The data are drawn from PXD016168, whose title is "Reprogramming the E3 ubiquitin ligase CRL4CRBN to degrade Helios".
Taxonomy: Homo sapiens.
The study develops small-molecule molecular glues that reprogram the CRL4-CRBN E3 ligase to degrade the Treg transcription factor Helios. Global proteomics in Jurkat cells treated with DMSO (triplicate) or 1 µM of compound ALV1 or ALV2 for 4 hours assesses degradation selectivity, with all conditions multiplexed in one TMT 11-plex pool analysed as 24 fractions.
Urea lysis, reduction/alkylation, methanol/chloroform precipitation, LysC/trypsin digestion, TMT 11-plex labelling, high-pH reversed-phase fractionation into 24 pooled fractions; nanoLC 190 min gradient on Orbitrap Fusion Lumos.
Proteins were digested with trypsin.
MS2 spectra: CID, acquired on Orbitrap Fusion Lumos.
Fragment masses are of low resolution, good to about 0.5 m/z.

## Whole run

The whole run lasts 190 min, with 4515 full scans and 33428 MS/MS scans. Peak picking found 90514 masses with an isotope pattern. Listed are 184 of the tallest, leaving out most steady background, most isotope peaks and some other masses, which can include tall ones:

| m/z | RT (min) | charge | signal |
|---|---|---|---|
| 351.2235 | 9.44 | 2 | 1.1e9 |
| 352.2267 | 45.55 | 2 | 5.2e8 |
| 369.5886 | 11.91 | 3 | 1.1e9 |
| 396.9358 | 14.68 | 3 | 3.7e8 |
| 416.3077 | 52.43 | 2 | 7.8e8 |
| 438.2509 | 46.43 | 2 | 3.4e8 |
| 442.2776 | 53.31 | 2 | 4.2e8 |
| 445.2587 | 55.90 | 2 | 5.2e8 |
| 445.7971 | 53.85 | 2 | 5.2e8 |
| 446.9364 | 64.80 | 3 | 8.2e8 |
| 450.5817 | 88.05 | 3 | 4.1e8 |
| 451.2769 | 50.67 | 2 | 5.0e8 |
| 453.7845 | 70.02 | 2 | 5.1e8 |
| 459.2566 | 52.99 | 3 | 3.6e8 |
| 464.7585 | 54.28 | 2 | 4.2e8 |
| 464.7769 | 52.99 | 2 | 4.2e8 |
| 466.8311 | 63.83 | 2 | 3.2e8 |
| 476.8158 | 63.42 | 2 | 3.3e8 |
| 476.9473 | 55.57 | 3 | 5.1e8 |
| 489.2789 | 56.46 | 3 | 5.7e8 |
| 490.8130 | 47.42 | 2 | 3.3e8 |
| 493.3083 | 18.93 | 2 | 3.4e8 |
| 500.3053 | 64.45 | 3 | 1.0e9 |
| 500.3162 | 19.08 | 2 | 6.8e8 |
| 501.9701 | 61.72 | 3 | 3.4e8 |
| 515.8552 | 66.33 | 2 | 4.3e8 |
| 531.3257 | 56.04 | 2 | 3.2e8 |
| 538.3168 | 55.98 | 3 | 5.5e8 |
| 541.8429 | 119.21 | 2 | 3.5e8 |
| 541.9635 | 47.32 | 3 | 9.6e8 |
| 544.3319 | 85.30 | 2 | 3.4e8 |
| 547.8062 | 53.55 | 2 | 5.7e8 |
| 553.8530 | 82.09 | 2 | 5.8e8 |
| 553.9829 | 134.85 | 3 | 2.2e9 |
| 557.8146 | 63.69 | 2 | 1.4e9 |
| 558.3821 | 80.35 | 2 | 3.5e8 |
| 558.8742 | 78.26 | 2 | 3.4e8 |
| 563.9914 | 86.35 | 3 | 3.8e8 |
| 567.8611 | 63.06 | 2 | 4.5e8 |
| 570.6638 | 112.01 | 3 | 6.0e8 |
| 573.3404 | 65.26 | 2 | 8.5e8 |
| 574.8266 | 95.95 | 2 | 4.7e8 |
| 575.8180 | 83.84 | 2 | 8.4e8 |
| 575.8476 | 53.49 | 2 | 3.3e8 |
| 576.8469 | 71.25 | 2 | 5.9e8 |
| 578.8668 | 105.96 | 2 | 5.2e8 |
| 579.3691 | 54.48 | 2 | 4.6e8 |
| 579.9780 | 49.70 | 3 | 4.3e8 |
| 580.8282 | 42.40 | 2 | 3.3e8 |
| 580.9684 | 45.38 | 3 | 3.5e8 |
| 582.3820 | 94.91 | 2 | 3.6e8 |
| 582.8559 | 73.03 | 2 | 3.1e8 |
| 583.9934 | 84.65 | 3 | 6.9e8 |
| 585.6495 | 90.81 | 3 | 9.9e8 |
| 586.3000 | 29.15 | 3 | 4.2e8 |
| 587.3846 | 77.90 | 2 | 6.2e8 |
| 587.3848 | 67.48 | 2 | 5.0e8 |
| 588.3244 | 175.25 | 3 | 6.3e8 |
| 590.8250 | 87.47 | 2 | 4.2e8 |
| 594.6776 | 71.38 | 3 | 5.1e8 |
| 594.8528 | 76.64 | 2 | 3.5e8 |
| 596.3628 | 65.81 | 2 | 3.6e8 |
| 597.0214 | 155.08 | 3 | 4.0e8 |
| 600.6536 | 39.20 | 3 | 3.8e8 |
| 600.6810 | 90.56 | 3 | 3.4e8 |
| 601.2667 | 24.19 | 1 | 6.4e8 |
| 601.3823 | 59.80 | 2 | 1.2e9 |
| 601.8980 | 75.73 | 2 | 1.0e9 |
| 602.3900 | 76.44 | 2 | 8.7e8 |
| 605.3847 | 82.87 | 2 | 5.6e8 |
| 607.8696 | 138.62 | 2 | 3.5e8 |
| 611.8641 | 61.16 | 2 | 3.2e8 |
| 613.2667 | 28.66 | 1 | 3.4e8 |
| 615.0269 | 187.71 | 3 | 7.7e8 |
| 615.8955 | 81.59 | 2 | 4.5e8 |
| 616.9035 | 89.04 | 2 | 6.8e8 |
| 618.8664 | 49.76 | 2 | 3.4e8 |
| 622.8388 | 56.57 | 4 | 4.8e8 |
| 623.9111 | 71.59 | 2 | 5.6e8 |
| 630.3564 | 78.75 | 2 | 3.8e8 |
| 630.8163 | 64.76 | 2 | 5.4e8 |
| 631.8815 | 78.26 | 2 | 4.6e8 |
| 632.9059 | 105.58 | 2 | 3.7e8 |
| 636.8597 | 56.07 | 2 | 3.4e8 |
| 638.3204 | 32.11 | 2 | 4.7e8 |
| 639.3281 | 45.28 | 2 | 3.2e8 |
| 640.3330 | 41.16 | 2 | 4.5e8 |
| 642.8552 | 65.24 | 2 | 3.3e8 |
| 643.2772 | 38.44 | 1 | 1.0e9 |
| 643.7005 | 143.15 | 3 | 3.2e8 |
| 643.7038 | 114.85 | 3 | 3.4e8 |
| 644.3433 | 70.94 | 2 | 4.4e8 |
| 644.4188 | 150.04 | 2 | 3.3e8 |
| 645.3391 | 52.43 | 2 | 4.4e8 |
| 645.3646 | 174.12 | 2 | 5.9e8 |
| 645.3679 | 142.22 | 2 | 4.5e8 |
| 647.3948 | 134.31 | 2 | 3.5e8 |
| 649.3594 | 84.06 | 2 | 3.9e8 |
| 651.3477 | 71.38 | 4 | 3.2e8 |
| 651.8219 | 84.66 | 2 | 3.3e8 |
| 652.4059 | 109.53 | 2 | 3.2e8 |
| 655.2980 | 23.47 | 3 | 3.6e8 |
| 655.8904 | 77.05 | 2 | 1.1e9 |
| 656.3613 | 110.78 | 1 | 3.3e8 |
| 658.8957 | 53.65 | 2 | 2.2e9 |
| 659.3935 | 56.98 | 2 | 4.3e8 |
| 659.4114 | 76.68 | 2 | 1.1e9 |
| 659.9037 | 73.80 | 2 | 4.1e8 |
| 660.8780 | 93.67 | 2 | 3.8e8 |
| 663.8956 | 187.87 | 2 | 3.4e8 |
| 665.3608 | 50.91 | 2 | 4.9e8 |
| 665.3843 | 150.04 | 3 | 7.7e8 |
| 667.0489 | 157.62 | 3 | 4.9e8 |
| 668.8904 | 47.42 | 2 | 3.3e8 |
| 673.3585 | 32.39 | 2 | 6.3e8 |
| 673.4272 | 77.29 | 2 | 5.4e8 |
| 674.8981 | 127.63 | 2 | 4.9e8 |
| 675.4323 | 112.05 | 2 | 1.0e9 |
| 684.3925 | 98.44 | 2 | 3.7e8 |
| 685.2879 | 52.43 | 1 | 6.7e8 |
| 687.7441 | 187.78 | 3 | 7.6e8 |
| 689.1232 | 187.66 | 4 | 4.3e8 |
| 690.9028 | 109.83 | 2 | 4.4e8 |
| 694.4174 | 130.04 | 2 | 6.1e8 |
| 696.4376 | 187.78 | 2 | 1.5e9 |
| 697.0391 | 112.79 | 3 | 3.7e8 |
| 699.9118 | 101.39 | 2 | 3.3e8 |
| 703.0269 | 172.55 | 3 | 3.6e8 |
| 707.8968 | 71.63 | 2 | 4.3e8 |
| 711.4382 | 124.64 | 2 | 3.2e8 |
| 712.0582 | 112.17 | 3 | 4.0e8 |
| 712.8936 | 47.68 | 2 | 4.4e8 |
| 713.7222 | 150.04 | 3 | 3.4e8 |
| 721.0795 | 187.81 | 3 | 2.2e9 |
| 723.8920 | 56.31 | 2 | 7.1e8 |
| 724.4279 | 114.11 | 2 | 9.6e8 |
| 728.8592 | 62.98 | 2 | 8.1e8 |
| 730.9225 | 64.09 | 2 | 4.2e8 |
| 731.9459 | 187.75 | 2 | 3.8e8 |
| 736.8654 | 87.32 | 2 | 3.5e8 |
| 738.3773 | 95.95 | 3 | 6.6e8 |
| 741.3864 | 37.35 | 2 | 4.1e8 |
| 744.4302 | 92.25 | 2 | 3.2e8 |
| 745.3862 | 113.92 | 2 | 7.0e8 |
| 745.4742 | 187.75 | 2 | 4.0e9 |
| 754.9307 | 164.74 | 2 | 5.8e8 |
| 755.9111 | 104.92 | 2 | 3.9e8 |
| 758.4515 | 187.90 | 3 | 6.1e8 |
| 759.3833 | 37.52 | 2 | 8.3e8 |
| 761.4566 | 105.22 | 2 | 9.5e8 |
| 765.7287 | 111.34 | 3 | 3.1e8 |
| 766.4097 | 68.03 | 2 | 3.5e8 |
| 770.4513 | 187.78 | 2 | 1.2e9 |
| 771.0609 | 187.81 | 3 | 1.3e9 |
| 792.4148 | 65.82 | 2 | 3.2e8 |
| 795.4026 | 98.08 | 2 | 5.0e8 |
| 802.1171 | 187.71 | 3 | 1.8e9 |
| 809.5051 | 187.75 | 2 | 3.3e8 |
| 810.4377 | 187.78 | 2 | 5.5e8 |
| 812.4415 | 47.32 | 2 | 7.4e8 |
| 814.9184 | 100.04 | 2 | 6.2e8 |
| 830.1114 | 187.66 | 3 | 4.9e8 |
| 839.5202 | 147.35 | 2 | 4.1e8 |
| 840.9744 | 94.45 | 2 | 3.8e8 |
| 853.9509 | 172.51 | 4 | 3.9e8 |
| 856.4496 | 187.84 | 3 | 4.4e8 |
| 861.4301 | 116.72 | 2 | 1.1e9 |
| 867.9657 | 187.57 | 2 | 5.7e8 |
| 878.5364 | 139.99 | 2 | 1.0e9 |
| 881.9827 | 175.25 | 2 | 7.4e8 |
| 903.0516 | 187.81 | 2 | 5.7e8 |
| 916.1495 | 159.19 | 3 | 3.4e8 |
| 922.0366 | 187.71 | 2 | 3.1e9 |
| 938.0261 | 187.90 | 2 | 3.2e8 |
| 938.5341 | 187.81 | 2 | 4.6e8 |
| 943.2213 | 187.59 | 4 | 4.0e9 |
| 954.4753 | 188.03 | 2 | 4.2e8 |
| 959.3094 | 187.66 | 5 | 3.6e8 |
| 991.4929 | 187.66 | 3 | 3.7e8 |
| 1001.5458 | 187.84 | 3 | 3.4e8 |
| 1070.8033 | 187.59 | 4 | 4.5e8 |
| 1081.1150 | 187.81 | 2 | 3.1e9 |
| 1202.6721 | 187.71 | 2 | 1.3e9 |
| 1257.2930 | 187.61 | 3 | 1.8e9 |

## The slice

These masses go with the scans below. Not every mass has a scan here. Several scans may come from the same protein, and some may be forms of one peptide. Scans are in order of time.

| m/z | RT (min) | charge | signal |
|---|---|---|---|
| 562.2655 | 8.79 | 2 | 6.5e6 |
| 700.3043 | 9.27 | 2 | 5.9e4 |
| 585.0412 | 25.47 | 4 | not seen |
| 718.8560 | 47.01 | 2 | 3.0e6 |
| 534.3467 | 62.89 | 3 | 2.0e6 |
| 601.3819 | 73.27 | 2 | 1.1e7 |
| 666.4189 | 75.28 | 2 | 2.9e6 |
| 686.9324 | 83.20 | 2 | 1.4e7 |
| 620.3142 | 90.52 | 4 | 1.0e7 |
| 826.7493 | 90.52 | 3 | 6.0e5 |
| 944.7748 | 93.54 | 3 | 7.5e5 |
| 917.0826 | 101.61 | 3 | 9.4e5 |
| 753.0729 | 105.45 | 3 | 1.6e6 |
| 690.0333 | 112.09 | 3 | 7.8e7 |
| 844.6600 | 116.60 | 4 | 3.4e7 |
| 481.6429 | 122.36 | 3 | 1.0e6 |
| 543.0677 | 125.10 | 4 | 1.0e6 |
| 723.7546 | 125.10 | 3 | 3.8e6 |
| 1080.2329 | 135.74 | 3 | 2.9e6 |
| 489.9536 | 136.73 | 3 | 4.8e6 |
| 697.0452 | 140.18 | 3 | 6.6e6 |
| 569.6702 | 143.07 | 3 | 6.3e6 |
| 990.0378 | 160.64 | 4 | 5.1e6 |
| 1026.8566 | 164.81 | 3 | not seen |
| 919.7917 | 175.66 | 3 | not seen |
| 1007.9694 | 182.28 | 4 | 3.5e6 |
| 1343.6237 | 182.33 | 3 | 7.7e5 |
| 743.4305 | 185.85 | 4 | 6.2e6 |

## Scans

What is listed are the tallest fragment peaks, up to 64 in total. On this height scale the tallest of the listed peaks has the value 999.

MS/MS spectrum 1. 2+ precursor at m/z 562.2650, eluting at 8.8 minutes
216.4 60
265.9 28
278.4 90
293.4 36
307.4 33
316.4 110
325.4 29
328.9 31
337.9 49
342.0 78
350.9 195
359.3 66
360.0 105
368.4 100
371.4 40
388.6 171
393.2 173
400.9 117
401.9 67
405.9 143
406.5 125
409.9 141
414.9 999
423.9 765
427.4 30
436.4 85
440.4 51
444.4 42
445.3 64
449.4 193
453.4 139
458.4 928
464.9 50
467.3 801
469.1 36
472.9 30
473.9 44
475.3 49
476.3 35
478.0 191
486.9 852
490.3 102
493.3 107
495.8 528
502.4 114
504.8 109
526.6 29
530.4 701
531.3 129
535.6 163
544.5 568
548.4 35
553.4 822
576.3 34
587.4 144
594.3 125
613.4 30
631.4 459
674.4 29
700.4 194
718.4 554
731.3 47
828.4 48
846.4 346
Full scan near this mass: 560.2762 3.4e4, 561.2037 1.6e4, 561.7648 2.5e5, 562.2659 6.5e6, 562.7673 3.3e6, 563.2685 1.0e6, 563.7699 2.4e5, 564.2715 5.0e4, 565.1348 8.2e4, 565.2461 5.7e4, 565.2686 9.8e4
Likeliest peptide: [TMT6plex]-YHTSQSGD
Estimated confidence: very high, 99%
From: Heat shock protein HSP 90-beta (HSP90AB1, P08238)
Fragment ions: 553.4 p-H2O^2, 467.3 b6^2, 423.9 b5^2, 530.4 b2, 718.4 b4, 495.8 b7^2, 631.4 b3, 846.4 b5, 700.4 b4-H2O, 393.2 b1, 531.3 b2 13C, 594.3 y6, 502.4 a2, 493.3 y5, 828.4 b5-H2O, 731.3 y7, 576.3 y6-H2O, 613.4 b3-H2O

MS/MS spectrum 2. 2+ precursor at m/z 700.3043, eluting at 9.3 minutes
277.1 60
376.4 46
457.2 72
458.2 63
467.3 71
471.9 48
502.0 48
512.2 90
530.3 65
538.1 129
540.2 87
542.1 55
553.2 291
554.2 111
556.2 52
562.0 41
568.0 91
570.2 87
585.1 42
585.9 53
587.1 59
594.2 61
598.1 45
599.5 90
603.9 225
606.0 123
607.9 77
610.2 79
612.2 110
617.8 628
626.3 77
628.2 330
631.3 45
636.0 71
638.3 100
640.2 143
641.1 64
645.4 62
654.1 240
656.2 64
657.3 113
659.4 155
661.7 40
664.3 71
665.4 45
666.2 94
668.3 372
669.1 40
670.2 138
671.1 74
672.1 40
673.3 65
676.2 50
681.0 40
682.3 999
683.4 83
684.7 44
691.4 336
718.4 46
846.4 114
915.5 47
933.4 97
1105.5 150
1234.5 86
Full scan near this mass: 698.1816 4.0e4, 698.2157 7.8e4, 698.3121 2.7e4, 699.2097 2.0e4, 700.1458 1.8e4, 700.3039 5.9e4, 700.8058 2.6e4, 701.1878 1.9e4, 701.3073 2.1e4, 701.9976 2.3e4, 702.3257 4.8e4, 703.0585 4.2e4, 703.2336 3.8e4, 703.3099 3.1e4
Compared with scan 1, the neutral mass is about 276.08 Da heavier. Shared peaks include scan 1's b2, b3, b4 and b5.
Likeliest peptide: [TMT6plex]-YHTSQSGDEM[Oxidation]
Estimated confidence: very high, 99%
From: Heat shock protein HSP 90-beta (HSP90AB1, P08238)
Fragment ions: 682.3 y6, 617.8 b9^2, 691.4 p-H2O^2, 1105.5 b8, 846.4 b5, 554.2 y5, 933.4 b6, 512.2 b2-H2O, 1234.5 b9, 683.4 y6 13C, 664.3 y6-H2O, 530.3 b2, 277.1 y2-H2O, 915.5 b6-H2O, 718.4 b4, 631.3 b3

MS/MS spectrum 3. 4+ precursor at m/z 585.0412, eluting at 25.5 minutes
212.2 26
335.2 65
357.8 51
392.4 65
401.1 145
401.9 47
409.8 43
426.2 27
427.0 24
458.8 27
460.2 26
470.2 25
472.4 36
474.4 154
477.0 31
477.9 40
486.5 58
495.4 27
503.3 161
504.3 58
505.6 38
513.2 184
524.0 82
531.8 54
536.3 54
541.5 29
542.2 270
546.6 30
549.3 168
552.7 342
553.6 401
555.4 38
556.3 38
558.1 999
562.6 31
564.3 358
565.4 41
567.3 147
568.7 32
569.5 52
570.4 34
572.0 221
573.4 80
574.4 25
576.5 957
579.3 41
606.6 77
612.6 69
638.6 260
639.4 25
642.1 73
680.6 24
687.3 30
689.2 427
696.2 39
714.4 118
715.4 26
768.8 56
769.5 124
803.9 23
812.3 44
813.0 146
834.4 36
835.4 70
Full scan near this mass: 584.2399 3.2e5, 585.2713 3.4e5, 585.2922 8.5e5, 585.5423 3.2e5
Likeliest peptide: [TMT6plex]-C[Carbamidomethyl]LPNSC[Carbamidomethyl]TTQVPNHSLSHR
Estimated confidence: very high, 99%
From: Cell division cycle protein 27 homolog (CDC27, P30260)
Fragment ions: 689.2 y12^2, 542.2 y14^3, 638.6 y11^2, 513.2 y13^3, 503.3 b2, 474.4 y8^2, 714.4 b4, 524.0 y9^2, 504.3 b2 13C, 715.4 b4 13C

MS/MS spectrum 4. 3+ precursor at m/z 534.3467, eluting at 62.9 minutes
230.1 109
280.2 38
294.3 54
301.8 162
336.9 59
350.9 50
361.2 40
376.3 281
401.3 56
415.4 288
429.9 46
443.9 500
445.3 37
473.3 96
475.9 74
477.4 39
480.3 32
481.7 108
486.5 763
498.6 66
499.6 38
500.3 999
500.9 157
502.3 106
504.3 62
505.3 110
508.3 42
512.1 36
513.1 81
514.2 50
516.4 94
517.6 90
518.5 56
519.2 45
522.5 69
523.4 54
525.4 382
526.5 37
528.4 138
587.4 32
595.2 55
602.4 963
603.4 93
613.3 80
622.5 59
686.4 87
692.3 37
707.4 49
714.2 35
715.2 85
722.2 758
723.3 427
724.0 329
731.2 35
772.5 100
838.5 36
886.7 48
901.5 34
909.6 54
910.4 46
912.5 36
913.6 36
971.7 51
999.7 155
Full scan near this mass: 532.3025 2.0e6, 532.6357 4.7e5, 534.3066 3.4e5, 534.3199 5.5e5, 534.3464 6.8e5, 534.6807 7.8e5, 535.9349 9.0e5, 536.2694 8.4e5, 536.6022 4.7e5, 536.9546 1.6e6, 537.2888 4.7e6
Likeliest peptide: [TMT6plex]-K[TMT6plex]IEGIPEK[TMT6plex]
Estimated confidence: very high, 99%
From: Zinc finger MYM-type protein 5 (ZMYM5, Q9UJ78)
Fragment ions: 500.3 b5^2, 602.4 y3, 443.9 b4^2, 415.4 b3^2, 376.3 y1, 301.8 y3^2, 999.7 b5, 528.4 p-H2O^3, 505.3 y2, 772.5 y5, 603.4 y3 13C, 613.3 b7^2, 294.3 b1^2, 350.9 b2^2, 886.7 b4, 901.5 y6, 587.4 b1

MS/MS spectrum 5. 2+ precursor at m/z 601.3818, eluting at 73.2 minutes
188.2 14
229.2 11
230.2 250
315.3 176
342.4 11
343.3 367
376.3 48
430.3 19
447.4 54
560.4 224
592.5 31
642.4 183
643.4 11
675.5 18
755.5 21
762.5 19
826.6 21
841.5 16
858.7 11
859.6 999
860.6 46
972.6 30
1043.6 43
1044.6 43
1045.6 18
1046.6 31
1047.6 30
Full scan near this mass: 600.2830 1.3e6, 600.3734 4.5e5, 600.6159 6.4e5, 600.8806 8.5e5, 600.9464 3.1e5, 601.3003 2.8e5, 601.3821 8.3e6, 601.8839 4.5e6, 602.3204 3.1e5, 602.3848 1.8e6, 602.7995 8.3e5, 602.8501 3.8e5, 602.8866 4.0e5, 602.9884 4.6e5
Likeliest peptide: [TMT6plex]-IPSDIAK[TMT6plex]
Estimated confidence: very high, 99%
From: CCR4-NOT transcription complex subunit 6 (CNOT6, Q9ULM6)
Fragment ions: 859.6 y6, 343.3 b1, 560.4 y3, 642.4 b4, 315.3 a1, 447.4 y2, 376.3 y1, 860.6 y6 13C, 592.5 p-H2O^2, 826.6 b6, 755.5 b5, 841.5 y6-H2O, 643.4 b4 13C

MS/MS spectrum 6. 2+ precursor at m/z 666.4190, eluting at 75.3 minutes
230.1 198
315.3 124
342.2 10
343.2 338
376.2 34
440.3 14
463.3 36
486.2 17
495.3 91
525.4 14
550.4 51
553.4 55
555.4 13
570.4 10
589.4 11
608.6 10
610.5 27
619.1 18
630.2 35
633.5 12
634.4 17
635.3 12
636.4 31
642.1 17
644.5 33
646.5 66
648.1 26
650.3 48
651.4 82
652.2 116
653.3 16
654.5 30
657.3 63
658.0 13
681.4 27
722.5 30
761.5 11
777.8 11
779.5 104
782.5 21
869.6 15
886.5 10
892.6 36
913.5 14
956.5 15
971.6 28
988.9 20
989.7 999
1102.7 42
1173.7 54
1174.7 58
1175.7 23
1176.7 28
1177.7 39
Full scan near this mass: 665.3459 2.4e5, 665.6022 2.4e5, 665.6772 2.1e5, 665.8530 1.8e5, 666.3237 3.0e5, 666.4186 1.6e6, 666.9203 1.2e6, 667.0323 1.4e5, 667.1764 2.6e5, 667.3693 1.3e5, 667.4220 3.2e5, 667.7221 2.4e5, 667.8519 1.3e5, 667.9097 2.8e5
Likeliest peptide: [TMT6plex]-LPLGATSSK[TMT6plex]
Estimated confidence: very high, 99%
From: Single-strand DNA endonuclease ASTE1 (ASTE1, Q2TB18)
Fragment ions: 989.7 y8, 343.2 b1, 315.3 a1, 779.5 y6, 495.3 y8^2, 651.4 y4, 657.3 p-H2O^2, 553.4 b3, 550.4 y3, 892.6 y7, 463.3 y2, 376.2 y1, 722.5 y5, 971.6 y8-H2O, 610.5 b4, 681.4 b5, 782.5 b6, 869.6 b7, 956.5 b8

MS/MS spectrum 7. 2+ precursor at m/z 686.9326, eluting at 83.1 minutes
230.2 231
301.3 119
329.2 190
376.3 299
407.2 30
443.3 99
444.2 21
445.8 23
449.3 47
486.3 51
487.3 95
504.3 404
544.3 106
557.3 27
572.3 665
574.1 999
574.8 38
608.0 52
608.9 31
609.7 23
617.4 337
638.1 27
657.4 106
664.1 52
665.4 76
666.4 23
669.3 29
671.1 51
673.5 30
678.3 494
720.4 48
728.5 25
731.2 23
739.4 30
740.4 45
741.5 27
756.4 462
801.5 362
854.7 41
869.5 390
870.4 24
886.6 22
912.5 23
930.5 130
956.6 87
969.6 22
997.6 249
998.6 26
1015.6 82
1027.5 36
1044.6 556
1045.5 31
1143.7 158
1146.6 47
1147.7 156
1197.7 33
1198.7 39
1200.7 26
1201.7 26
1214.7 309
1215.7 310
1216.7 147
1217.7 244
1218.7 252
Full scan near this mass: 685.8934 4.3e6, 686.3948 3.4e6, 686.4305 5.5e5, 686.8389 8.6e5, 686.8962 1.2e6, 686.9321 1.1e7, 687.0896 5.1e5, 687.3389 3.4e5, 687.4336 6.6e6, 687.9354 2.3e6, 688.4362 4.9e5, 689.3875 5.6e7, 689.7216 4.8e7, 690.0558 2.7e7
Likeliest peptide: [TMT6plex]-VNELAIQK[TMT6plex]
Estimated confidence: very high, 99%
From: Phosphatidylinositol 4,5-bisphosphate 3-kinase catalytic subunit beta isoform (PIK3CB, P42338)
Fragment ions: 572.3 b3, 1044.6 y7, 678.3 p-H2O^2, 756.4 b5, 504.3 y2, 869.5 b6, 801.5 y5, 617.4 y3, 376.3 y1, 997.6 b7, 329.2 b1, 930.5 y6, 301.3 a1, 657.4 a4, 544.3 a3, 443.3 b2, 487.3 y2-NH3, 486.3 y2-H2O, 1027.5 y7-NH3, 1045.5 y7 13C, 739.4 b5-NH3, 998.6 b7 13C, 728.5 a5, 870.4 b6 13C, 912.5 y6-H2O, 969.6 a7, 444.2 b2 13C

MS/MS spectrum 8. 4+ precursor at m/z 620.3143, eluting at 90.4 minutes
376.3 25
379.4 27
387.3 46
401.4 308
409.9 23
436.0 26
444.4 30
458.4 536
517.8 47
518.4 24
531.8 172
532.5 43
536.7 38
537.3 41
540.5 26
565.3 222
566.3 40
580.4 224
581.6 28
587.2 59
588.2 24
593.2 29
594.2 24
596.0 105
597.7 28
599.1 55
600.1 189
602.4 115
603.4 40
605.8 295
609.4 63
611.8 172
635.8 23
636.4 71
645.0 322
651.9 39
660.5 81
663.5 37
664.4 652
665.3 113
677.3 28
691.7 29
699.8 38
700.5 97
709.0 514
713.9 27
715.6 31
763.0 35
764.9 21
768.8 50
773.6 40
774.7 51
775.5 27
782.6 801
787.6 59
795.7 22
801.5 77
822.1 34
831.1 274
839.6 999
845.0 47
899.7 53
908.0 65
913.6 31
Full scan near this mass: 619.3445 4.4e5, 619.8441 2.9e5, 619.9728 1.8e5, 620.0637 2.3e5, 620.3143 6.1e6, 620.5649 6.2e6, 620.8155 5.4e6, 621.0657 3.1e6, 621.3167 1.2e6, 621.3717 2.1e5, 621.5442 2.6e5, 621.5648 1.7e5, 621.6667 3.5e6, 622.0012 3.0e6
Likeliest peptide: [TMT6plex]-MGFVHNFQESNSLRPVAC[Carbamidomethyl]R
Estimated confidence: very high, 99%
From: RAS guanyl-releasing protein 2 (RASGRP2, Q7LDG7)
Fragment ions: 839.6 y14^2, 782.6 y13^2, 664.4 b4, 458.4 b6^2, 709.0 y12^2, 645.0 y11^2, 401.4 b5^2, 605.8 y15^3, 580.4 y10^2, 565.3 b3, 531.8 b7^2, 602.4 y5, 665.3 b4 13C, 596.0 b8^2, 660.5 b9^2, 801.5 b5, 566.3 b3 13C, 603.4 y5 13C

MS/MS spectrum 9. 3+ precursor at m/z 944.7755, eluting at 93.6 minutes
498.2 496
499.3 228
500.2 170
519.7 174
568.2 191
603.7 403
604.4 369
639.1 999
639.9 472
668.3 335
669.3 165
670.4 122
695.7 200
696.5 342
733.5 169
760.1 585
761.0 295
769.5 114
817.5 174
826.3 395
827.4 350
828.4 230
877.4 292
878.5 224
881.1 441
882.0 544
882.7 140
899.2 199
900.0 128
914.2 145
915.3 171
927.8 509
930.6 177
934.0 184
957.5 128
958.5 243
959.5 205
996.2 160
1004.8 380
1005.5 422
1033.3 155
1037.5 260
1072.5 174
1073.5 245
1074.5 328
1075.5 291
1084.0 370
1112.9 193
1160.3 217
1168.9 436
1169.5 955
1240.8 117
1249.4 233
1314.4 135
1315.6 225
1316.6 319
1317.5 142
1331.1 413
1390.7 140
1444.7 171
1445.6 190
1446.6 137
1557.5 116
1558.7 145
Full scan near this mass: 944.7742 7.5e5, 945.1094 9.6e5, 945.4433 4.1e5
Likeliest peptide: [TMT6plex]-PGHGIADC[Carbamidomethyl]PAALENQDMGTGIC[Carbamidomethyl]YR
Estimated confidence: very high, 99%
From: Zinc finger CCHC domain-containing protein 9 (ZCCHC9, Q8N567)
Fragment ions: 639.1 b11^2, 760.1 b13^2, 498.2 y3, 881.1 b15^2, 826.3 y7, 668.3 y5, 877.4 b7, 1037.5 b8, 695.7 b12^2, 1072.5 y9, 669.3 y5 13C, 1314.4 y11, 957.5 y8, 769.5 y6

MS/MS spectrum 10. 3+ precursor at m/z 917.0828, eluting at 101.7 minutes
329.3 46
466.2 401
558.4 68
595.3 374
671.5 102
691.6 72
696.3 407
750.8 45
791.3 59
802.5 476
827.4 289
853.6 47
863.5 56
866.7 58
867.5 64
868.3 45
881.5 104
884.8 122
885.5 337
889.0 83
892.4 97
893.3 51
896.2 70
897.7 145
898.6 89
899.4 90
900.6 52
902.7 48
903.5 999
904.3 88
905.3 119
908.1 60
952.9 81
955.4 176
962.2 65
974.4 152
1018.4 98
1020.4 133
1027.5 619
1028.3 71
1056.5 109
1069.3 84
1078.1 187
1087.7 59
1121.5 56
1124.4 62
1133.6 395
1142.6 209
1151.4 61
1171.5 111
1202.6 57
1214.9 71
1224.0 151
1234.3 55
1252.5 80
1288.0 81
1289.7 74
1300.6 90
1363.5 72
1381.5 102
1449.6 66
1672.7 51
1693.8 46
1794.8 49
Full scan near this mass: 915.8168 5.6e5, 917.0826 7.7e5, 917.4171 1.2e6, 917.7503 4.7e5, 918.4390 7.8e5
Likeliest peptide: [TMT6plex]-VTQLMTPSDSC[Carbamidomethyl]EDTQMTEYQR
Estimated confidence: very high, 99%
From: Transcription factor HIVEP2 (HIVEP2, P31629)
Fragment ions: 903.5 b6, 1027.5 b16^2, 802.5 b5, 696.3 y5, 466.2 y3, 1133.6 b18-H2O^2, 595.3 y4, 885.5 b6-H2O, 827.4 y6, 1142.6 b18^2, 1078.1 b17^2, 955.4 y7, 974.4 y16^2, 1224.0 b19^2, 897.7 b14^2, 1171.5 y9, 1056.5 y8, 671.5 b4, 1018.4 b16-H2O^2, 1300.6 y10, 904.3 b6 13C, 889.0 b14-H2O^2, 1288.0 b20^2, 952.9 b15-H2O^2, 1289.7 b10, 558.4 b3, 1449.6 b11, 962.2 b15^2, 1087.7 b8, 1794.8 b14, 1693.8 b13, 329.3 b1

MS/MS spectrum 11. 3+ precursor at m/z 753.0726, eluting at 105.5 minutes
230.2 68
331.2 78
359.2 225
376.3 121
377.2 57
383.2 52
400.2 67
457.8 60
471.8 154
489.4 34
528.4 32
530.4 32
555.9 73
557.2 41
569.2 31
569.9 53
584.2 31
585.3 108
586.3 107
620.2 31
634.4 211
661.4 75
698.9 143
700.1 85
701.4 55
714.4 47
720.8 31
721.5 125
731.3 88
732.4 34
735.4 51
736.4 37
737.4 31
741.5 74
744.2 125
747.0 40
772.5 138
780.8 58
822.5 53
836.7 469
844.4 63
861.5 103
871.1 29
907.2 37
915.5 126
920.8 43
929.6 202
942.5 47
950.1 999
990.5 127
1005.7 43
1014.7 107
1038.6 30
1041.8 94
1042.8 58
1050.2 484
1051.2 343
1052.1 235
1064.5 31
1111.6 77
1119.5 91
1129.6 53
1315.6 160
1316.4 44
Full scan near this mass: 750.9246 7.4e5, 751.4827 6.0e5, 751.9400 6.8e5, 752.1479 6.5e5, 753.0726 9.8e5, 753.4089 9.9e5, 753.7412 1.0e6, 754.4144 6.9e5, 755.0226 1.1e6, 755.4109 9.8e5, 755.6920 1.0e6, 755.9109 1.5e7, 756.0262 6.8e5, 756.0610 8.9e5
Likeliest peptide: [TMT6plex]-EPEK[TMT6plex]PVEEFQWPQR
Estimated confidence: very high, 99%
From: Transcription factor HIVEP2 (HIVEP2, P31629)
Fragment ions: 950.1 y13^2, 836.7 b10^2, 359.2 b1, 634.4 b7^2, 929.6 b11^2, 1315.6 y10, 471.8 b4^2, 698.9 b8^2, 772.5 b9^2, 990.5 y7, 585.3 b3, 586.3 y4, 861.5 y6, 1041.8 b13^2, 1119.5 y8, 331.2 a1, 400.2 y3, 844.4 y6-NH3, 569.9 b6^2, 383.2 y3-NH3, 942.5 b4, 714.4 y5, 1316.4 y10 13C, 557.2 a3, 569.2 y4-NH3

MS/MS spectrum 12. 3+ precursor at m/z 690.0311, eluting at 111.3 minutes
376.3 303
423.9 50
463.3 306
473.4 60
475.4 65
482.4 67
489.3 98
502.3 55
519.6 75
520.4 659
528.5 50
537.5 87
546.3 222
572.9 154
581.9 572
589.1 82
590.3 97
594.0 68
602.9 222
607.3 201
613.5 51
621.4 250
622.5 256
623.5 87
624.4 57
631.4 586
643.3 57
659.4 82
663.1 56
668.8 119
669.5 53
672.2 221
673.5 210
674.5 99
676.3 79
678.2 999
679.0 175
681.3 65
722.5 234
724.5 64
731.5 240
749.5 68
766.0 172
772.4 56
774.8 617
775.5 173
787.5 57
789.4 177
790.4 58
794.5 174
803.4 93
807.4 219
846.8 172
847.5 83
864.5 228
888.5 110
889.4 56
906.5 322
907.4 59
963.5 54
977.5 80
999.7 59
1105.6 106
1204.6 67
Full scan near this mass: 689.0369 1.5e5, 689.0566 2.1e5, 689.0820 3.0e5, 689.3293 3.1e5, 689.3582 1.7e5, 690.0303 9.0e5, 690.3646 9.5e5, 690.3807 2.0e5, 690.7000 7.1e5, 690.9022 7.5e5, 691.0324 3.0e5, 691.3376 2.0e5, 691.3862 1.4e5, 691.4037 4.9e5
Likeliest peptide: QSYDISIVAQVDQTGSK[TMT6plex]
Estimated confidence: very high, 99%
From: Histone-arginine methyltransferase CARM1 (CARM1, Q86X55)
Fragment ions: 520.4 y3, 774.8 b14^2, 631.4 y10^2, 581.9 y9^2, 906.5 b8, 463.3 y2, 376.3 y1, 622.5 y10-H2O^2, 621.4 y4, 731.5 y12^2, 722.5 y12-H2O^2, 864.5 y6, 546.3 y8^2, 602.9 b11^2, 807.4 b7, 607.3 b5, 789.4 b7-H2O, 794.5 b15-H2O^2, 766.0 b14-H2O^2, 572.9 y9-H2O^2, 888.5 b8-H2O, 1105.6 b10, 489.3 b9^2, 590.3 b5-NH3, 803.4 b15^2, 537.5 y8-H2O^2, 977.5 b9, 676.3 b6-H2O, 749.5 y5, 1204.6 b11, 482.4 y7^2, 724.5 b13^2, 907.4 b8 13C, 502.3 y3-H2O, 963.5 y7

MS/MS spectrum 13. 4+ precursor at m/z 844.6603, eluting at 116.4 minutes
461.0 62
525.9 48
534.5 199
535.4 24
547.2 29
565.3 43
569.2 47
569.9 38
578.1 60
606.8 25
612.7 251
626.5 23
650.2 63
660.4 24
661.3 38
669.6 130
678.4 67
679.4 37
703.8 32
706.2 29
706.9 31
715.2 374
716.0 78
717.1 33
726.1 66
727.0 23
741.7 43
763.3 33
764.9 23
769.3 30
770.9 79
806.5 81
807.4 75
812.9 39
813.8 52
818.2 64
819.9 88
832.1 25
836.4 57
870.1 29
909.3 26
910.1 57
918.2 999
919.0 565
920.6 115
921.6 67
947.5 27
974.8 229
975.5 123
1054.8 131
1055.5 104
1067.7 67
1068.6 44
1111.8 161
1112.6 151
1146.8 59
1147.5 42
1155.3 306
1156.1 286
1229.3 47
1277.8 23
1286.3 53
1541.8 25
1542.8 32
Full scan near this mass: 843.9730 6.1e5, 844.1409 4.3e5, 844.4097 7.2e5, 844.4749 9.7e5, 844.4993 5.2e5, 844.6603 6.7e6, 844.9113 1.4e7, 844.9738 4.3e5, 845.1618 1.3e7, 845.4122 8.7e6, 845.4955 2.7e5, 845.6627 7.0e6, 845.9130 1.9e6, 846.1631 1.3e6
Likeliest peptide: [TMT6plex]-FTSLQNFSNC[Carbamidomethyl]LPNSC[Carbamidomethyl]TTQVPNHSLSHR
Estimated confidence: high, 90%
From: Cell division cycle protein 27 homolog (CDC27, P30260)
Fragment ions: 918.2 y16^2, 715.2 b10^2, 1155.3 y20^2, 612.7 y16^3, 974.8 y17^2, 534.5 b7^2, 1111.8 y19^2, 1054.8 y18^2, 920.6 b6 or b14^2, 806.5 b5, 1067.7 b7, 678.4 b4, 1068.6 b7 13C, 565.3 b3, 679.4 b4 13C, 947.5 y8, 1541.8 b11, 660.4 b4-H2O

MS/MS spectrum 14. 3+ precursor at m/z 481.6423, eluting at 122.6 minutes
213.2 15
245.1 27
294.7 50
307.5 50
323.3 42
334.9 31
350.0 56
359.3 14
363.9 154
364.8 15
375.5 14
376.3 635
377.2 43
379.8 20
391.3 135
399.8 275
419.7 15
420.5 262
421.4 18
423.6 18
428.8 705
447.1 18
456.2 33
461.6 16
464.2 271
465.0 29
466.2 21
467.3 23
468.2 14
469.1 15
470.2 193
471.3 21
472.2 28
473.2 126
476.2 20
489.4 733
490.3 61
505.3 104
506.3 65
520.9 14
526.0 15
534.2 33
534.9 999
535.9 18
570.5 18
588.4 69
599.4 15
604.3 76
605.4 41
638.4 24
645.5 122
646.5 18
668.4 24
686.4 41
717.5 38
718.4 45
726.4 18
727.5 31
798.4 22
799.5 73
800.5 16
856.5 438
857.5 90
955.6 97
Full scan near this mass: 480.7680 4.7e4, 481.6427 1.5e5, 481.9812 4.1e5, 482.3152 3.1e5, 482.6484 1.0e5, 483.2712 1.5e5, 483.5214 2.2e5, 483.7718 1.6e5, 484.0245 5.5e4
Likeliest peptide: [TMT6plex]-QTEPIRIK[TMT6plex]
Estimated confidence: moderate, 70%
From: Transcription factor HIVEP2 (HIVEP2, P31629), if the peptide is right
Fragment ions: 489.4 y2, 428.8 y5^2, 376.3 y1, 399.8 b5^2, 645.5 y3, 588.4 b3, 490.3 y2 13C, 377.2 y1 13C, 798.4 b5, 379.8 y4^2, 646.5 y3 13C

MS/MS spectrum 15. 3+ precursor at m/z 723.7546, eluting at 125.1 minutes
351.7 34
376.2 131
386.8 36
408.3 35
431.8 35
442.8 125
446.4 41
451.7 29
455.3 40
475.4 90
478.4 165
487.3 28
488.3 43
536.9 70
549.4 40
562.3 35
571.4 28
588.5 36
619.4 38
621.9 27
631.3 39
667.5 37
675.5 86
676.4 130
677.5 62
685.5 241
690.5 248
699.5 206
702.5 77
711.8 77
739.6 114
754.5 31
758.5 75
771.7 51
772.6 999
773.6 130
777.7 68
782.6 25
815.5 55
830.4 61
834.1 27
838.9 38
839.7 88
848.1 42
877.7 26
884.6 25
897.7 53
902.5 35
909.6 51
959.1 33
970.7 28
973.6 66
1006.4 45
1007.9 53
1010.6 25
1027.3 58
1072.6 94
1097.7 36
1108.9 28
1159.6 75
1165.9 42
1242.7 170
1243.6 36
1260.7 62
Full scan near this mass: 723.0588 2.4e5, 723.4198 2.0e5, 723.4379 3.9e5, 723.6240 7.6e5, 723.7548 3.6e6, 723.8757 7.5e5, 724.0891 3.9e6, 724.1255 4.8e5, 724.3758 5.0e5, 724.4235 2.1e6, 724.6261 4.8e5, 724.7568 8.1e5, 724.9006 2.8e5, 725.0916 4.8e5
Likeliest peptide: [TMT6plex]-C[Carbamidomethyl]LQALSAVSTHPSIVK[TMT6plex]
Estimated confidence: very high, 99%
From: MMS19 nucleotide excision repair protein homolog (MMS19, Q96T76)
Fragment ions: 772.6 y5, 690.5 b11-H2O^2, 685.5 b4-NH3, 699.5 b11^2, 1242.7 b10-H2O, 376.2 y1, 773.6 y5 13C, 1072.6 b8, 475.4 y2, 675.5 y4, 702.5 b4, 1159.6 b9, 536.9 b8^2, 973.6 b7, 1260.7 b10, 815.5 b5, 897.7 b15^2, 909.6 y6, 848.1 b14^2, 455.3 y6^2, 549.4 y8^2, 631.3 b3, 386.8 y5^2, 588.5 y3, 1097.7 y8, 902.5 b6, 754.5 y5-H2O, 834.1 y14^2, 1010.6 y7, 884.6 b6-H2O

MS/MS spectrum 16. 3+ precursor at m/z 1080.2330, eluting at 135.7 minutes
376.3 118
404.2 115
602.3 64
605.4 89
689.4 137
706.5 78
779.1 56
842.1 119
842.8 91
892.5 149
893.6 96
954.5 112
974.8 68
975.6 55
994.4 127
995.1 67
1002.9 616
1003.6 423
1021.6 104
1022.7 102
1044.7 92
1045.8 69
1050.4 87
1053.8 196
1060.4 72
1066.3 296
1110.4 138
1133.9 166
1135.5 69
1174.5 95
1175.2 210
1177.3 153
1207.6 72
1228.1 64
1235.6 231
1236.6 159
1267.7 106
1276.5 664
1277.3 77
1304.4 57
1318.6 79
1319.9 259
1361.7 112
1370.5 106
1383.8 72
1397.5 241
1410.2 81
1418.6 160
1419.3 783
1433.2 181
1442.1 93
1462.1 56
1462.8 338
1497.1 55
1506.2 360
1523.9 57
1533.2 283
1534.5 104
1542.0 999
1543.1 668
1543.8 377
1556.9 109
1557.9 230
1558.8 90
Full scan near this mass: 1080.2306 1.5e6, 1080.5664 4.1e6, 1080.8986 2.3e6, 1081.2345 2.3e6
Likeliest peptide: [TMT6plex]-SSPTSPTSC[Carbamidomethyl]TPPPRPPVLEEWTSAAK[TMT6plex]
Estimated confidence: very high, 99%
From: RAS guanyl-releasing protein 2 (RASGRP2, Q7LDG7)
Fragment ions: 1002.9 y16^2, 1003.6 y7-H2O, 1235.6 b10, 1418.6 y24^2, 1236.6 b10 13C, 892.5 y6, 689.4 b5, 842.1 b14^2, 376.3 y1, 404.2 b2, 1556.9 y12, 1021.6 y7, 893.6 y6 13C, 1174.5 b20^2, 605.4 y4, 706.5 y5, 1207.6 a10, 602.3 b4, 1462.1 y25^2

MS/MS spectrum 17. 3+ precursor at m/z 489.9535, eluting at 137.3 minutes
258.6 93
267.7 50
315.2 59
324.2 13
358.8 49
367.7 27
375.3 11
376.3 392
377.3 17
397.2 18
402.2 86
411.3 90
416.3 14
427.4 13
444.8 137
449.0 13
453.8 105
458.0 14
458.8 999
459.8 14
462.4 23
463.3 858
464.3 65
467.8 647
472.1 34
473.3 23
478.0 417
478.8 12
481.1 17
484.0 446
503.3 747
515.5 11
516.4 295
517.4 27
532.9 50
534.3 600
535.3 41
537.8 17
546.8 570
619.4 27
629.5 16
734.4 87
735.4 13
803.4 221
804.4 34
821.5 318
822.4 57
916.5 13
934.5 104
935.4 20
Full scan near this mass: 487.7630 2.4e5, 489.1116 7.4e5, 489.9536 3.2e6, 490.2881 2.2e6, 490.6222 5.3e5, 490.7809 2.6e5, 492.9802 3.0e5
Likeliest peptide: [TMT6plex]-EFLDSLASK[TMT6plex]
Estimated confidence: very high, 99%
From: Transcriptional regulator QRICH1 (QRICH1, Q2TAL8)
Fragment ions: 458.8 b6-H2O^2, 463.3 y2, 503.3 b7^2, 467.8 b6^2, 534.3 y3, 546.8 b8^2, 484.0 p-H2O^3, 376.3 y1, 821.5 b5, 516.4 y3-H2O, 803.4 b5-H2O, 934.5 b6, 411.3 b5^2, 734.4 b4 or y5, 402.2 b5-H2O^2, 464.3 y2 13C, 315.2 y4-H2O^2, 822.4 b5 13C, 267.7 y3^2, 535.3 y3 13C, 804.4 b5-H2O 13C, 619.4 b3, 935.4 b6 13C, 377.3 y1 13C

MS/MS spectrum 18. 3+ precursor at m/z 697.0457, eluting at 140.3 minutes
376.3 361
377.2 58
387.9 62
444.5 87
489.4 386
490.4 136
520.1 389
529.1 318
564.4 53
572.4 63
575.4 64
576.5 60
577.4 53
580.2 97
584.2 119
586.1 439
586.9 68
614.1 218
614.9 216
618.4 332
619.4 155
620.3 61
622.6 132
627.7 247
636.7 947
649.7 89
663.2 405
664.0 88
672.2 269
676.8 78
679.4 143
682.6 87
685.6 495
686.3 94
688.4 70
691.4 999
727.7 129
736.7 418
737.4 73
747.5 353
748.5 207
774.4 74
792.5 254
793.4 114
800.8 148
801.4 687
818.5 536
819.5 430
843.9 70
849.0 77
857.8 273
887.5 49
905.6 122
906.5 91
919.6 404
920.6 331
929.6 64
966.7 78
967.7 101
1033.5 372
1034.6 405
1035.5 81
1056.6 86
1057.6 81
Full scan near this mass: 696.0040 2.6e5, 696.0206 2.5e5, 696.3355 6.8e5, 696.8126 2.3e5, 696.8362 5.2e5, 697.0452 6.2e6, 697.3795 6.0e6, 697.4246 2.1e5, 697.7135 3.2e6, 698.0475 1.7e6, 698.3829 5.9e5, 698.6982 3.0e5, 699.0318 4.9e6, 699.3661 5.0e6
Likeliest peptide: [TMT6plex]-C[Carbamidomethyl]VMATLQHTAEEIK[TMT6plex]
Estimated confidence: very high, 99%
From: Exocyst complex component 2 (EXOC2, Q96KP1)
Fragment ions: 636.7 b9^2, 818.5 y5, 586.1 b8^2, 736.7 b11^2, 919.6 y6, 489.4 y2, 1033.5 b7, 376.3 y1, 747.5 y4, 618.4 y3, 529.1 y7^2, 857.8 b13^2, 672.2 b10^2, 792.5 b5, 748.5 y4 13C, 619.4 y3 13C, 800.8 b12^2 or y12^2, 490.4 y2 13C, 905.6 b6, 793.4 b5 13C, 906.5 b6 13C, 649.7 y9^2, 1056.6 y7, 774.4 b5-H2O, 377.2 y1 13C, 887.5 b6-H2O

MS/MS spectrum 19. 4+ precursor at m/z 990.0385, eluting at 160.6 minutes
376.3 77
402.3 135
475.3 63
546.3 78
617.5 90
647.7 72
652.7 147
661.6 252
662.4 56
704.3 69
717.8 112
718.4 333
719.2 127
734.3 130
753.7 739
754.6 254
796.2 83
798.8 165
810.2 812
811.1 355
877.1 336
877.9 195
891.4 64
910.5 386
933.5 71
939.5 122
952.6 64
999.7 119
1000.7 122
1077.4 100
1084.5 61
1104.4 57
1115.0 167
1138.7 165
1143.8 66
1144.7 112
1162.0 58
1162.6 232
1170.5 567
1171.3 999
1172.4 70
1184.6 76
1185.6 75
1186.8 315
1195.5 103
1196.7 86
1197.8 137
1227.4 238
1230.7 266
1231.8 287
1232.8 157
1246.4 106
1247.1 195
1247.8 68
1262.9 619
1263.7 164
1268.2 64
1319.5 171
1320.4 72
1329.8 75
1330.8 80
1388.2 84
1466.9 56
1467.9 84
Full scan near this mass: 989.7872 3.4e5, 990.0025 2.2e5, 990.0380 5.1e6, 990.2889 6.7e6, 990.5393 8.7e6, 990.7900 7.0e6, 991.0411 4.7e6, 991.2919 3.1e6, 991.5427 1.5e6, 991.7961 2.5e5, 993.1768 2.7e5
Likeliest peptide: [TMT6plex]-GDPQQQSITHIAIPQEAYNAVHVSGSPTALAAVK[TMT6plex]
Estimated confidence: very high, 99%
From: Transcriptional regulator QRICH1 (QRICH1, Q2TAL8)
Fragment ions: 810.2 b13^2, 753.7 b12^2, 1170.5 y21^2, 877.1 b22^3, 1230.7 y11, 661.6 b10^2, 402.3 b2, 999.7 y8, 717.8 b11^2, 1246.4 b21^2, 617.5 y4, 546.3 y3, 376.3 y1, 1184.6 b9, 1329.8 y12, 1143.8 y10, 475.3 y2, 1104.4 b18^2, 1466.9 y13

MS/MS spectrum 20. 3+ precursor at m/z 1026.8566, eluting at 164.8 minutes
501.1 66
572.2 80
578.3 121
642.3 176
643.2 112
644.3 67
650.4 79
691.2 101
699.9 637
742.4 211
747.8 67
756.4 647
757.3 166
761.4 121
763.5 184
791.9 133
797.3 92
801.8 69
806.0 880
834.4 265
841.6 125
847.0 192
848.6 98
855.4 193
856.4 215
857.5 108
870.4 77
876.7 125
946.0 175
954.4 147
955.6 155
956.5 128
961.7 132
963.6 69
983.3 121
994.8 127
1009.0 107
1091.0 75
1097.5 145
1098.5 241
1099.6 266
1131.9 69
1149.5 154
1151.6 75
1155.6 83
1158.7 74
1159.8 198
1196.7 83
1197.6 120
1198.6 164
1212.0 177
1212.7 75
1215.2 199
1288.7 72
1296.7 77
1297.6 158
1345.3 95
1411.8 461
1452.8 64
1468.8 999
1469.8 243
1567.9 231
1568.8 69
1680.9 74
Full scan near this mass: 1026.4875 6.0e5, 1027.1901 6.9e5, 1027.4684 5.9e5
Likeliest peptide: [TMT6plex]-QC[Carbamidomethyl]QDSLGHQDLVGPYSTTVLFISQR
Estimated confidence: very high, 99%
From: Fibronectin type-III domain-containing protein 3A (FNDC3A, Q9Y2H6)
Fragment ions: 1468.8 y13, 806.0 b12^2, 756.4 b11^2, 699.9 b10^2, 1411.8 y12, 834.4 b13^2, 1469.8 y13 13C, 1567.9 y14, 1215.2 b20^2, 1159.8 y21^2, 763.5 y6, 642.3 b9^2, 1297.6 y11-NH3, 955.6 b15-H2O^2, 961.7 b6, 761.4 b4, 578.3 b8^2, 848.6 b5 or y23-H2O^3, 1345.3 b22^2, 1155.6 b8, 650.4 y5, 1296.7 y11-H2O, 1151.6 y10, 1158.7 b19^2, 1680.9 y15, 1288.7 b21^2, 1568.8 y14 13C, 963.6 y8, 1452.8 b24^2

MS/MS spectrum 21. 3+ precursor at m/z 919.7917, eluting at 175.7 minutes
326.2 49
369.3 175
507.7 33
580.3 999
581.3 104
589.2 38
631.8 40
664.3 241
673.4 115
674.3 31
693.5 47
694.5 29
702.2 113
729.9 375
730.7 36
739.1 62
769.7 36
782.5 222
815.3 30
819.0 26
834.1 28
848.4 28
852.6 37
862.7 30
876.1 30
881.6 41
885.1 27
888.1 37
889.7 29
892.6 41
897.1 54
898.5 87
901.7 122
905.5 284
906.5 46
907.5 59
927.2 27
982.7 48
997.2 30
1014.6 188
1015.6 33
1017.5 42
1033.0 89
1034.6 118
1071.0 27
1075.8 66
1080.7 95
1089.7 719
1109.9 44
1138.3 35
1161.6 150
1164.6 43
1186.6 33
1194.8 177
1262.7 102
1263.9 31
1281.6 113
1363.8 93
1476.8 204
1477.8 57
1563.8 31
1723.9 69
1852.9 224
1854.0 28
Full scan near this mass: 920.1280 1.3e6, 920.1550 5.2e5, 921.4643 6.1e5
Likeliest peptide: [TMT6plex]-GTPSEAEIFTTLSC[Carbamidomethyl]EPDIPNPPR
Estimated confidence: very high, 99%
From: Fibronectin type-III domain-containing protein 3A (FNDC3A, Q9Y2H6)
Fragment ions: 580.3 y5, 1089.7 b18^2, 729.9 b12-H2O^2, 905.5 y8, 1852.9 b15, 782.5 b13^2, 1476.8 b12, 1014.6 b8, 1194.8 y10 or b20^2, 369.3 y3, 1161.6 b9, 901.7 b7, 1034.6 y9, 673.4 a5 or b11-H2O^2, 1281.6 y11, 581.3 y5 13C, 1262.7 b10, 1080.7 b18-H2O^2, 1363.8 b11, 1033.0 b17^2, 1723.9 b14, 739.1 b12^2, 693.5 y6, 906.5 y8 13C, 1017.5 y9-NH3, 1138.3 b19^2, 1015.6 b8 13C, 1263.9 b10 13C, 1563.8 b13, 862.7 b14^2, 1854.0 b15 13C, 927.2 b15^2

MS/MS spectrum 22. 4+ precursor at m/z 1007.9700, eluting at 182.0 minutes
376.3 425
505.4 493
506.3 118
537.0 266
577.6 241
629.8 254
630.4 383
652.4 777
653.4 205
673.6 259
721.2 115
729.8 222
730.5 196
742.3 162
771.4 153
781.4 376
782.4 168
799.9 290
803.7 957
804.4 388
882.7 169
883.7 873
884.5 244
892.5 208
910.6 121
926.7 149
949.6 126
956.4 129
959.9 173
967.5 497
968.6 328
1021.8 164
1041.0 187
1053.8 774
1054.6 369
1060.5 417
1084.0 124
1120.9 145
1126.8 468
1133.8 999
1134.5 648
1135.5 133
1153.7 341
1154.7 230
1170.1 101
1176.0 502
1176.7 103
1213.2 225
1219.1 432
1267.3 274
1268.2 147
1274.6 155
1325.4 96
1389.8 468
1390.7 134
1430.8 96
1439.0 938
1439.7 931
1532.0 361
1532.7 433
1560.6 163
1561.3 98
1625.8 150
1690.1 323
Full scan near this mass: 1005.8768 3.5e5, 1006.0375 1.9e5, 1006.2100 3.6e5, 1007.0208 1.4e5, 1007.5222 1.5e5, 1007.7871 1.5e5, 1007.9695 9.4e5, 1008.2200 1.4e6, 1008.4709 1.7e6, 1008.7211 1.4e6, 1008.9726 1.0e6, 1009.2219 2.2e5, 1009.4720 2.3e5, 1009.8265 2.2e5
Likeliest peptide: [TMT6plex]-RVETNQDWSLM[Oxidation]C[Carbamidomethyl]PNEC[Carbamidomethyl]PGLDEVWGEEFEK[TMT6plex]
Estimated confidence: very high, 99%
From: Ribonucleoside-diphosphate reductase large subunit (RRM1, P23921)
Fragment ions: 1133.8 b16^2, 803.7 b11^2, 1439.0 b22^2, 883.7 b12^2, 652.4 y3, 1053.8 b15^2, 967.5 y6, 505.4 y2, 376.3 y1, 781.4 y4, 1532.0 b23^2, 1153.7 y7, 968.6 y6 13C, 1267.3 b19^2, 537.0 b7^2, 673.6 b9^2, 629.8 b8^2, 577.6 y7^2, 1154.7 y7 13C, 729.8 b10^2, 892.5 y5-H2O, 653.4 y3 13C, 882.7 y13^2, 782.4 y4 13C, 1560.6 b24^2, 1084.0 y16^2, 910.6 y5, 506.3 y2 13C, 1430.8 a10

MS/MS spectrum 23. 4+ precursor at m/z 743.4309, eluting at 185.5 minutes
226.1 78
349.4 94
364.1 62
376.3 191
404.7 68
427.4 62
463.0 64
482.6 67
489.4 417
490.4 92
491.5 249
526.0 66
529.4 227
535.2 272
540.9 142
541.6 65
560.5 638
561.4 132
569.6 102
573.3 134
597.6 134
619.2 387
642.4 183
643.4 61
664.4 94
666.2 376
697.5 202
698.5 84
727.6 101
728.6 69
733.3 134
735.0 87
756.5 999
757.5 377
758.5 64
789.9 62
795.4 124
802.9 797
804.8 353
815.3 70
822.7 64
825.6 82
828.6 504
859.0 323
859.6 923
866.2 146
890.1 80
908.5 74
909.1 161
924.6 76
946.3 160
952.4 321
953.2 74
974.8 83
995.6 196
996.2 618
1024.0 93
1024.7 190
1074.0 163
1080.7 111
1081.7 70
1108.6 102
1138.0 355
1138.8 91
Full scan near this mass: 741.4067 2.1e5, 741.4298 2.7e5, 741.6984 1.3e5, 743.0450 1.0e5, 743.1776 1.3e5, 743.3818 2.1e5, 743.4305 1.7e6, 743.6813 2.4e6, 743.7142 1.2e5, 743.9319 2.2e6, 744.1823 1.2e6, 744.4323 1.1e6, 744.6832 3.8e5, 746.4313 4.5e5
Likeliest peptide: [TMT6plex]-ALDINPQSSVLLC[Carbamidomethyl]HIGVVQHALK[TMT6plex]
Estimated confidence: very high, 99%
From: Cell division cycle protein 27 homolog (CDC27, P30260)
Fragment ions: 756.5 b5, 802.9 y12^2, 560.5 y3, 828.6 b21^3, 489.4 y2, 757.5 b5 13C, 666.2 y10^2, 1138.0 b19^2, 804.8 b20^3, 859.0 y13^2, 952.4 y15^2, 491.5 b7^2, 529.4 b3, 697.5 y4, 995.6 y16^2, 376.3 y1, 642.4 b4, 1074.0 b18^2, 946.3 b15^2, 540.9 y8^2, 573.3 y13^3, 597.6 y9^2, 561.4 y3 13C, 1080.7 y8, 1108.6 y18^2, 349.4 y4^2, 664.4 y16^3, 490.4 y2 13C, 698.5 y4 13C, 974.8 b16^2, 825.6 y5, 924.6 y6, 908.5 y14^2, 1081.7 y8 13C, 463.0 y6^2, 427.4 b6^2, 643.4 b4 13C

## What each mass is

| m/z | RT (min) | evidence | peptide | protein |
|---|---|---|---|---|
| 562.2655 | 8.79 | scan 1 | [TMT6plex]-YHTSQSGD | HSP90AB1 |
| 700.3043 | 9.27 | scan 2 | [TMT6plex]-YHTSQSGDEM[Oxidation] | HSP90AB1 |
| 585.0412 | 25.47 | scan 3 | [TMT6plex]-C[Carbamidomethyl]LPNSC[Carbamidomethyl]TTQVPNHSLSHR | CDC27 |
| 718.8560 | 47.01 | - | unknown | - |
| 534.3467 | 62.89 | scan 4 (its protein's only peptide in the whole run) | [TMT6plex]-K[TMT6plex]IEGIPEK[TMT6plex] | ZMYM5 (rests on one peptide) |
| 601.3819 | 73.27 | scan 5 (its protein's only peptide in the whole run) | [TMT6plex]-IPSDIAK[TMT6plex] | CNOT6 (rests on one peptide) |
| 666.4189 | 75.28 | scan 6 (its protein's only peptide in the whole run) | [TMT6plex]-LPLGATSSK[TMT6plex] | ASTE1 (rests on one peptide) |
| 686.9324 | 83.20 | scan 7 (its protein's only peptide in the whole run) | [TMT6plex]-VNELAIQK[TMT6plex] | PIK3CB (rests on one peptide) |
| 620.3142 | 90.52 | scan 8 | [TMT6plex]-MGFVHNFQESNSLRPVAC[Carbamidomethyl]R | RASGRP2 |
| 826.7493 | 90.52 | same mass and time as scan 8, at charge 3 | [TMT6plex]-MGFVHNFQESNSLRPVAC[Carbamidomethyl]R | RASGRP2 |
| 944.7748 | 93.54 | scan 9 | [TMT6plex]-PGHGIADC[Carbamidomethyl]PAALENQDMGTGIC[Carbamidomethyl]YR | ZCCHC9 |
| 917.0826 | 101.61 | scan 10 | [TMT6plex]-VTQLMTPSDSC[Carbamidomethyl]EDTQMTEYQR | HIVEP2 |
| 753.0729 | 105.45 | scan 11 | [TMT6plex]-EPEK[TMT6plex]PVEEFQWPQR | HIVEP2 |
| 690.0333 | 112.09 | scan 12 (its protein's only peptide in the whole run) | QSYDISIVAQVDQTGSK[TMT6plex] | CARM1 (rests on one peptide) |
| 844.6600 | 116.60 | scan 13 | [TMT6plex]-FTSLQNFSNC[Carbamidomethyl]LPNSC[Carbamidomethyl]TTQVPNHSLSHR | CDC27 |
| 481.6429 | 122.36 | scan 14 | [TMT6plex]-QTEPIRIK[TMT6plex] (uncertain) | HIVEP2, if the peptide is right |
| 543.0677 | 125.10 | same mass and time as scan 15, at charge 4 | [TMT6plex]-C[Carbamidomethyl]LQALSAVSTHPSIVK[TMT6plex] | MMS19 |
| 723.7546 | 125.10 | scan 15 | [TMT6plex]-C[Carbamidomethyl]LQALSAVSTHPSIVK[TMT6plex] | MMS19 |
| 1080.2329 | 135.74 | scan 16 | [TMT6plex]-SSPTSPTSC[Carbamidomethyl]TPPPRPPVLEEWTSAAK[TMT6plex] | RASGRP2 |
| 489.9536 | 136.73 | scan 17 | [TMT6plex]-EFLDSLASK[TMT6plex] | QRICH1 |
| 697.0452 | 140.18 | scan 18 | [TMT6plex]-C[Carbamidomethyl]VMATLQHTAEEIK[TMT6plex] | EXOC2 |
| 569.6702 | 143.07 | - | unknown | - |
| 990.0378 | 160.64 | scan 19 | [TMT6plex]-GDPQQQSITHIAIPQEAYNAVHVSGSPTALAAVK[TMT6plex] | QRICH1 |
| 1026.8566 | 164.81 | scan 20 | [TMT6plex]-QC[Carbamidomethyl]QDSLGHQDLVGPYSTTVLFISQR | FNDC3A |
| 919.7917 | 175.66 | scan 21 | [TMT6plex]-GTPSEAEIFTTLSC[Carbamidomethyl]EPDIPNPPR | FNDC3A |
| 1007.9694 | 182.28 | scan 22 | [TMT6plex]-RVETNQDWSLM[Oxidation]C[Carbamidomethyl]PNEC[Carbamidomethyl]PGLDEVWGEEFEK[TMT6plex] | RRM1 |
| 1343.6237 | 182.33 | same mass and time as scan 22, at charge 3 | [TMT6plex]-RVETNQDWSLM[Oxidation]C[Carbamidomethyl]PNEC[Carbamidomethyl]PGLDEVWGEEFEK[TMT6plex] | RRM1 |
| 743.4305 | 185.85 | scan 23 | [TMT6plex]-ALDINPQSSVLLC[Carbamidomethyl]HIGVVQHALK[TMT6plex] | CDC27 |

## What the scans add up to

- Scans 1 and 2: 2 peptides of Heat shock protein HSP 90-beta (HSP90AB1, P08238). These scans cover residues 457-466 of its 724 residues.
- Scans 3, 13 and 23: 3 peptides of Cell division cycle protein 27 homolog (CDC27, P30260). These scans cover residues 170-196 and 661-683 of its 824 residues.
- Scans 8 and 16: 2 peptides of RAS guanyl-releasing protein 2 (RASGRP2, Q7LDG7). These scans cover residues 390-415 and 495-513 of its 609 residues.
- Scans 10 and 11: 2 peptides of Transcription factor HIVEP2 (HIVEP2, P31629). These scans cover residues 910-923 and 1980-2000 of its 2446 residues. Scan 14 may belong here too.
- Scans 17 and 19: 2 peptides of Transcriptional regulator QRICH1 (QRICH1, Q2TAL8). These scans cover residues 29-37 and 320-353 of its 776 residues.
- Scans 20 and 21: 2 peptides of Fibronectin type-III domain-containing protein 3A (FNDC3A, Q9Y2H6). These scans cover residues 356-378 and 1123-1147 of its 1198 residues.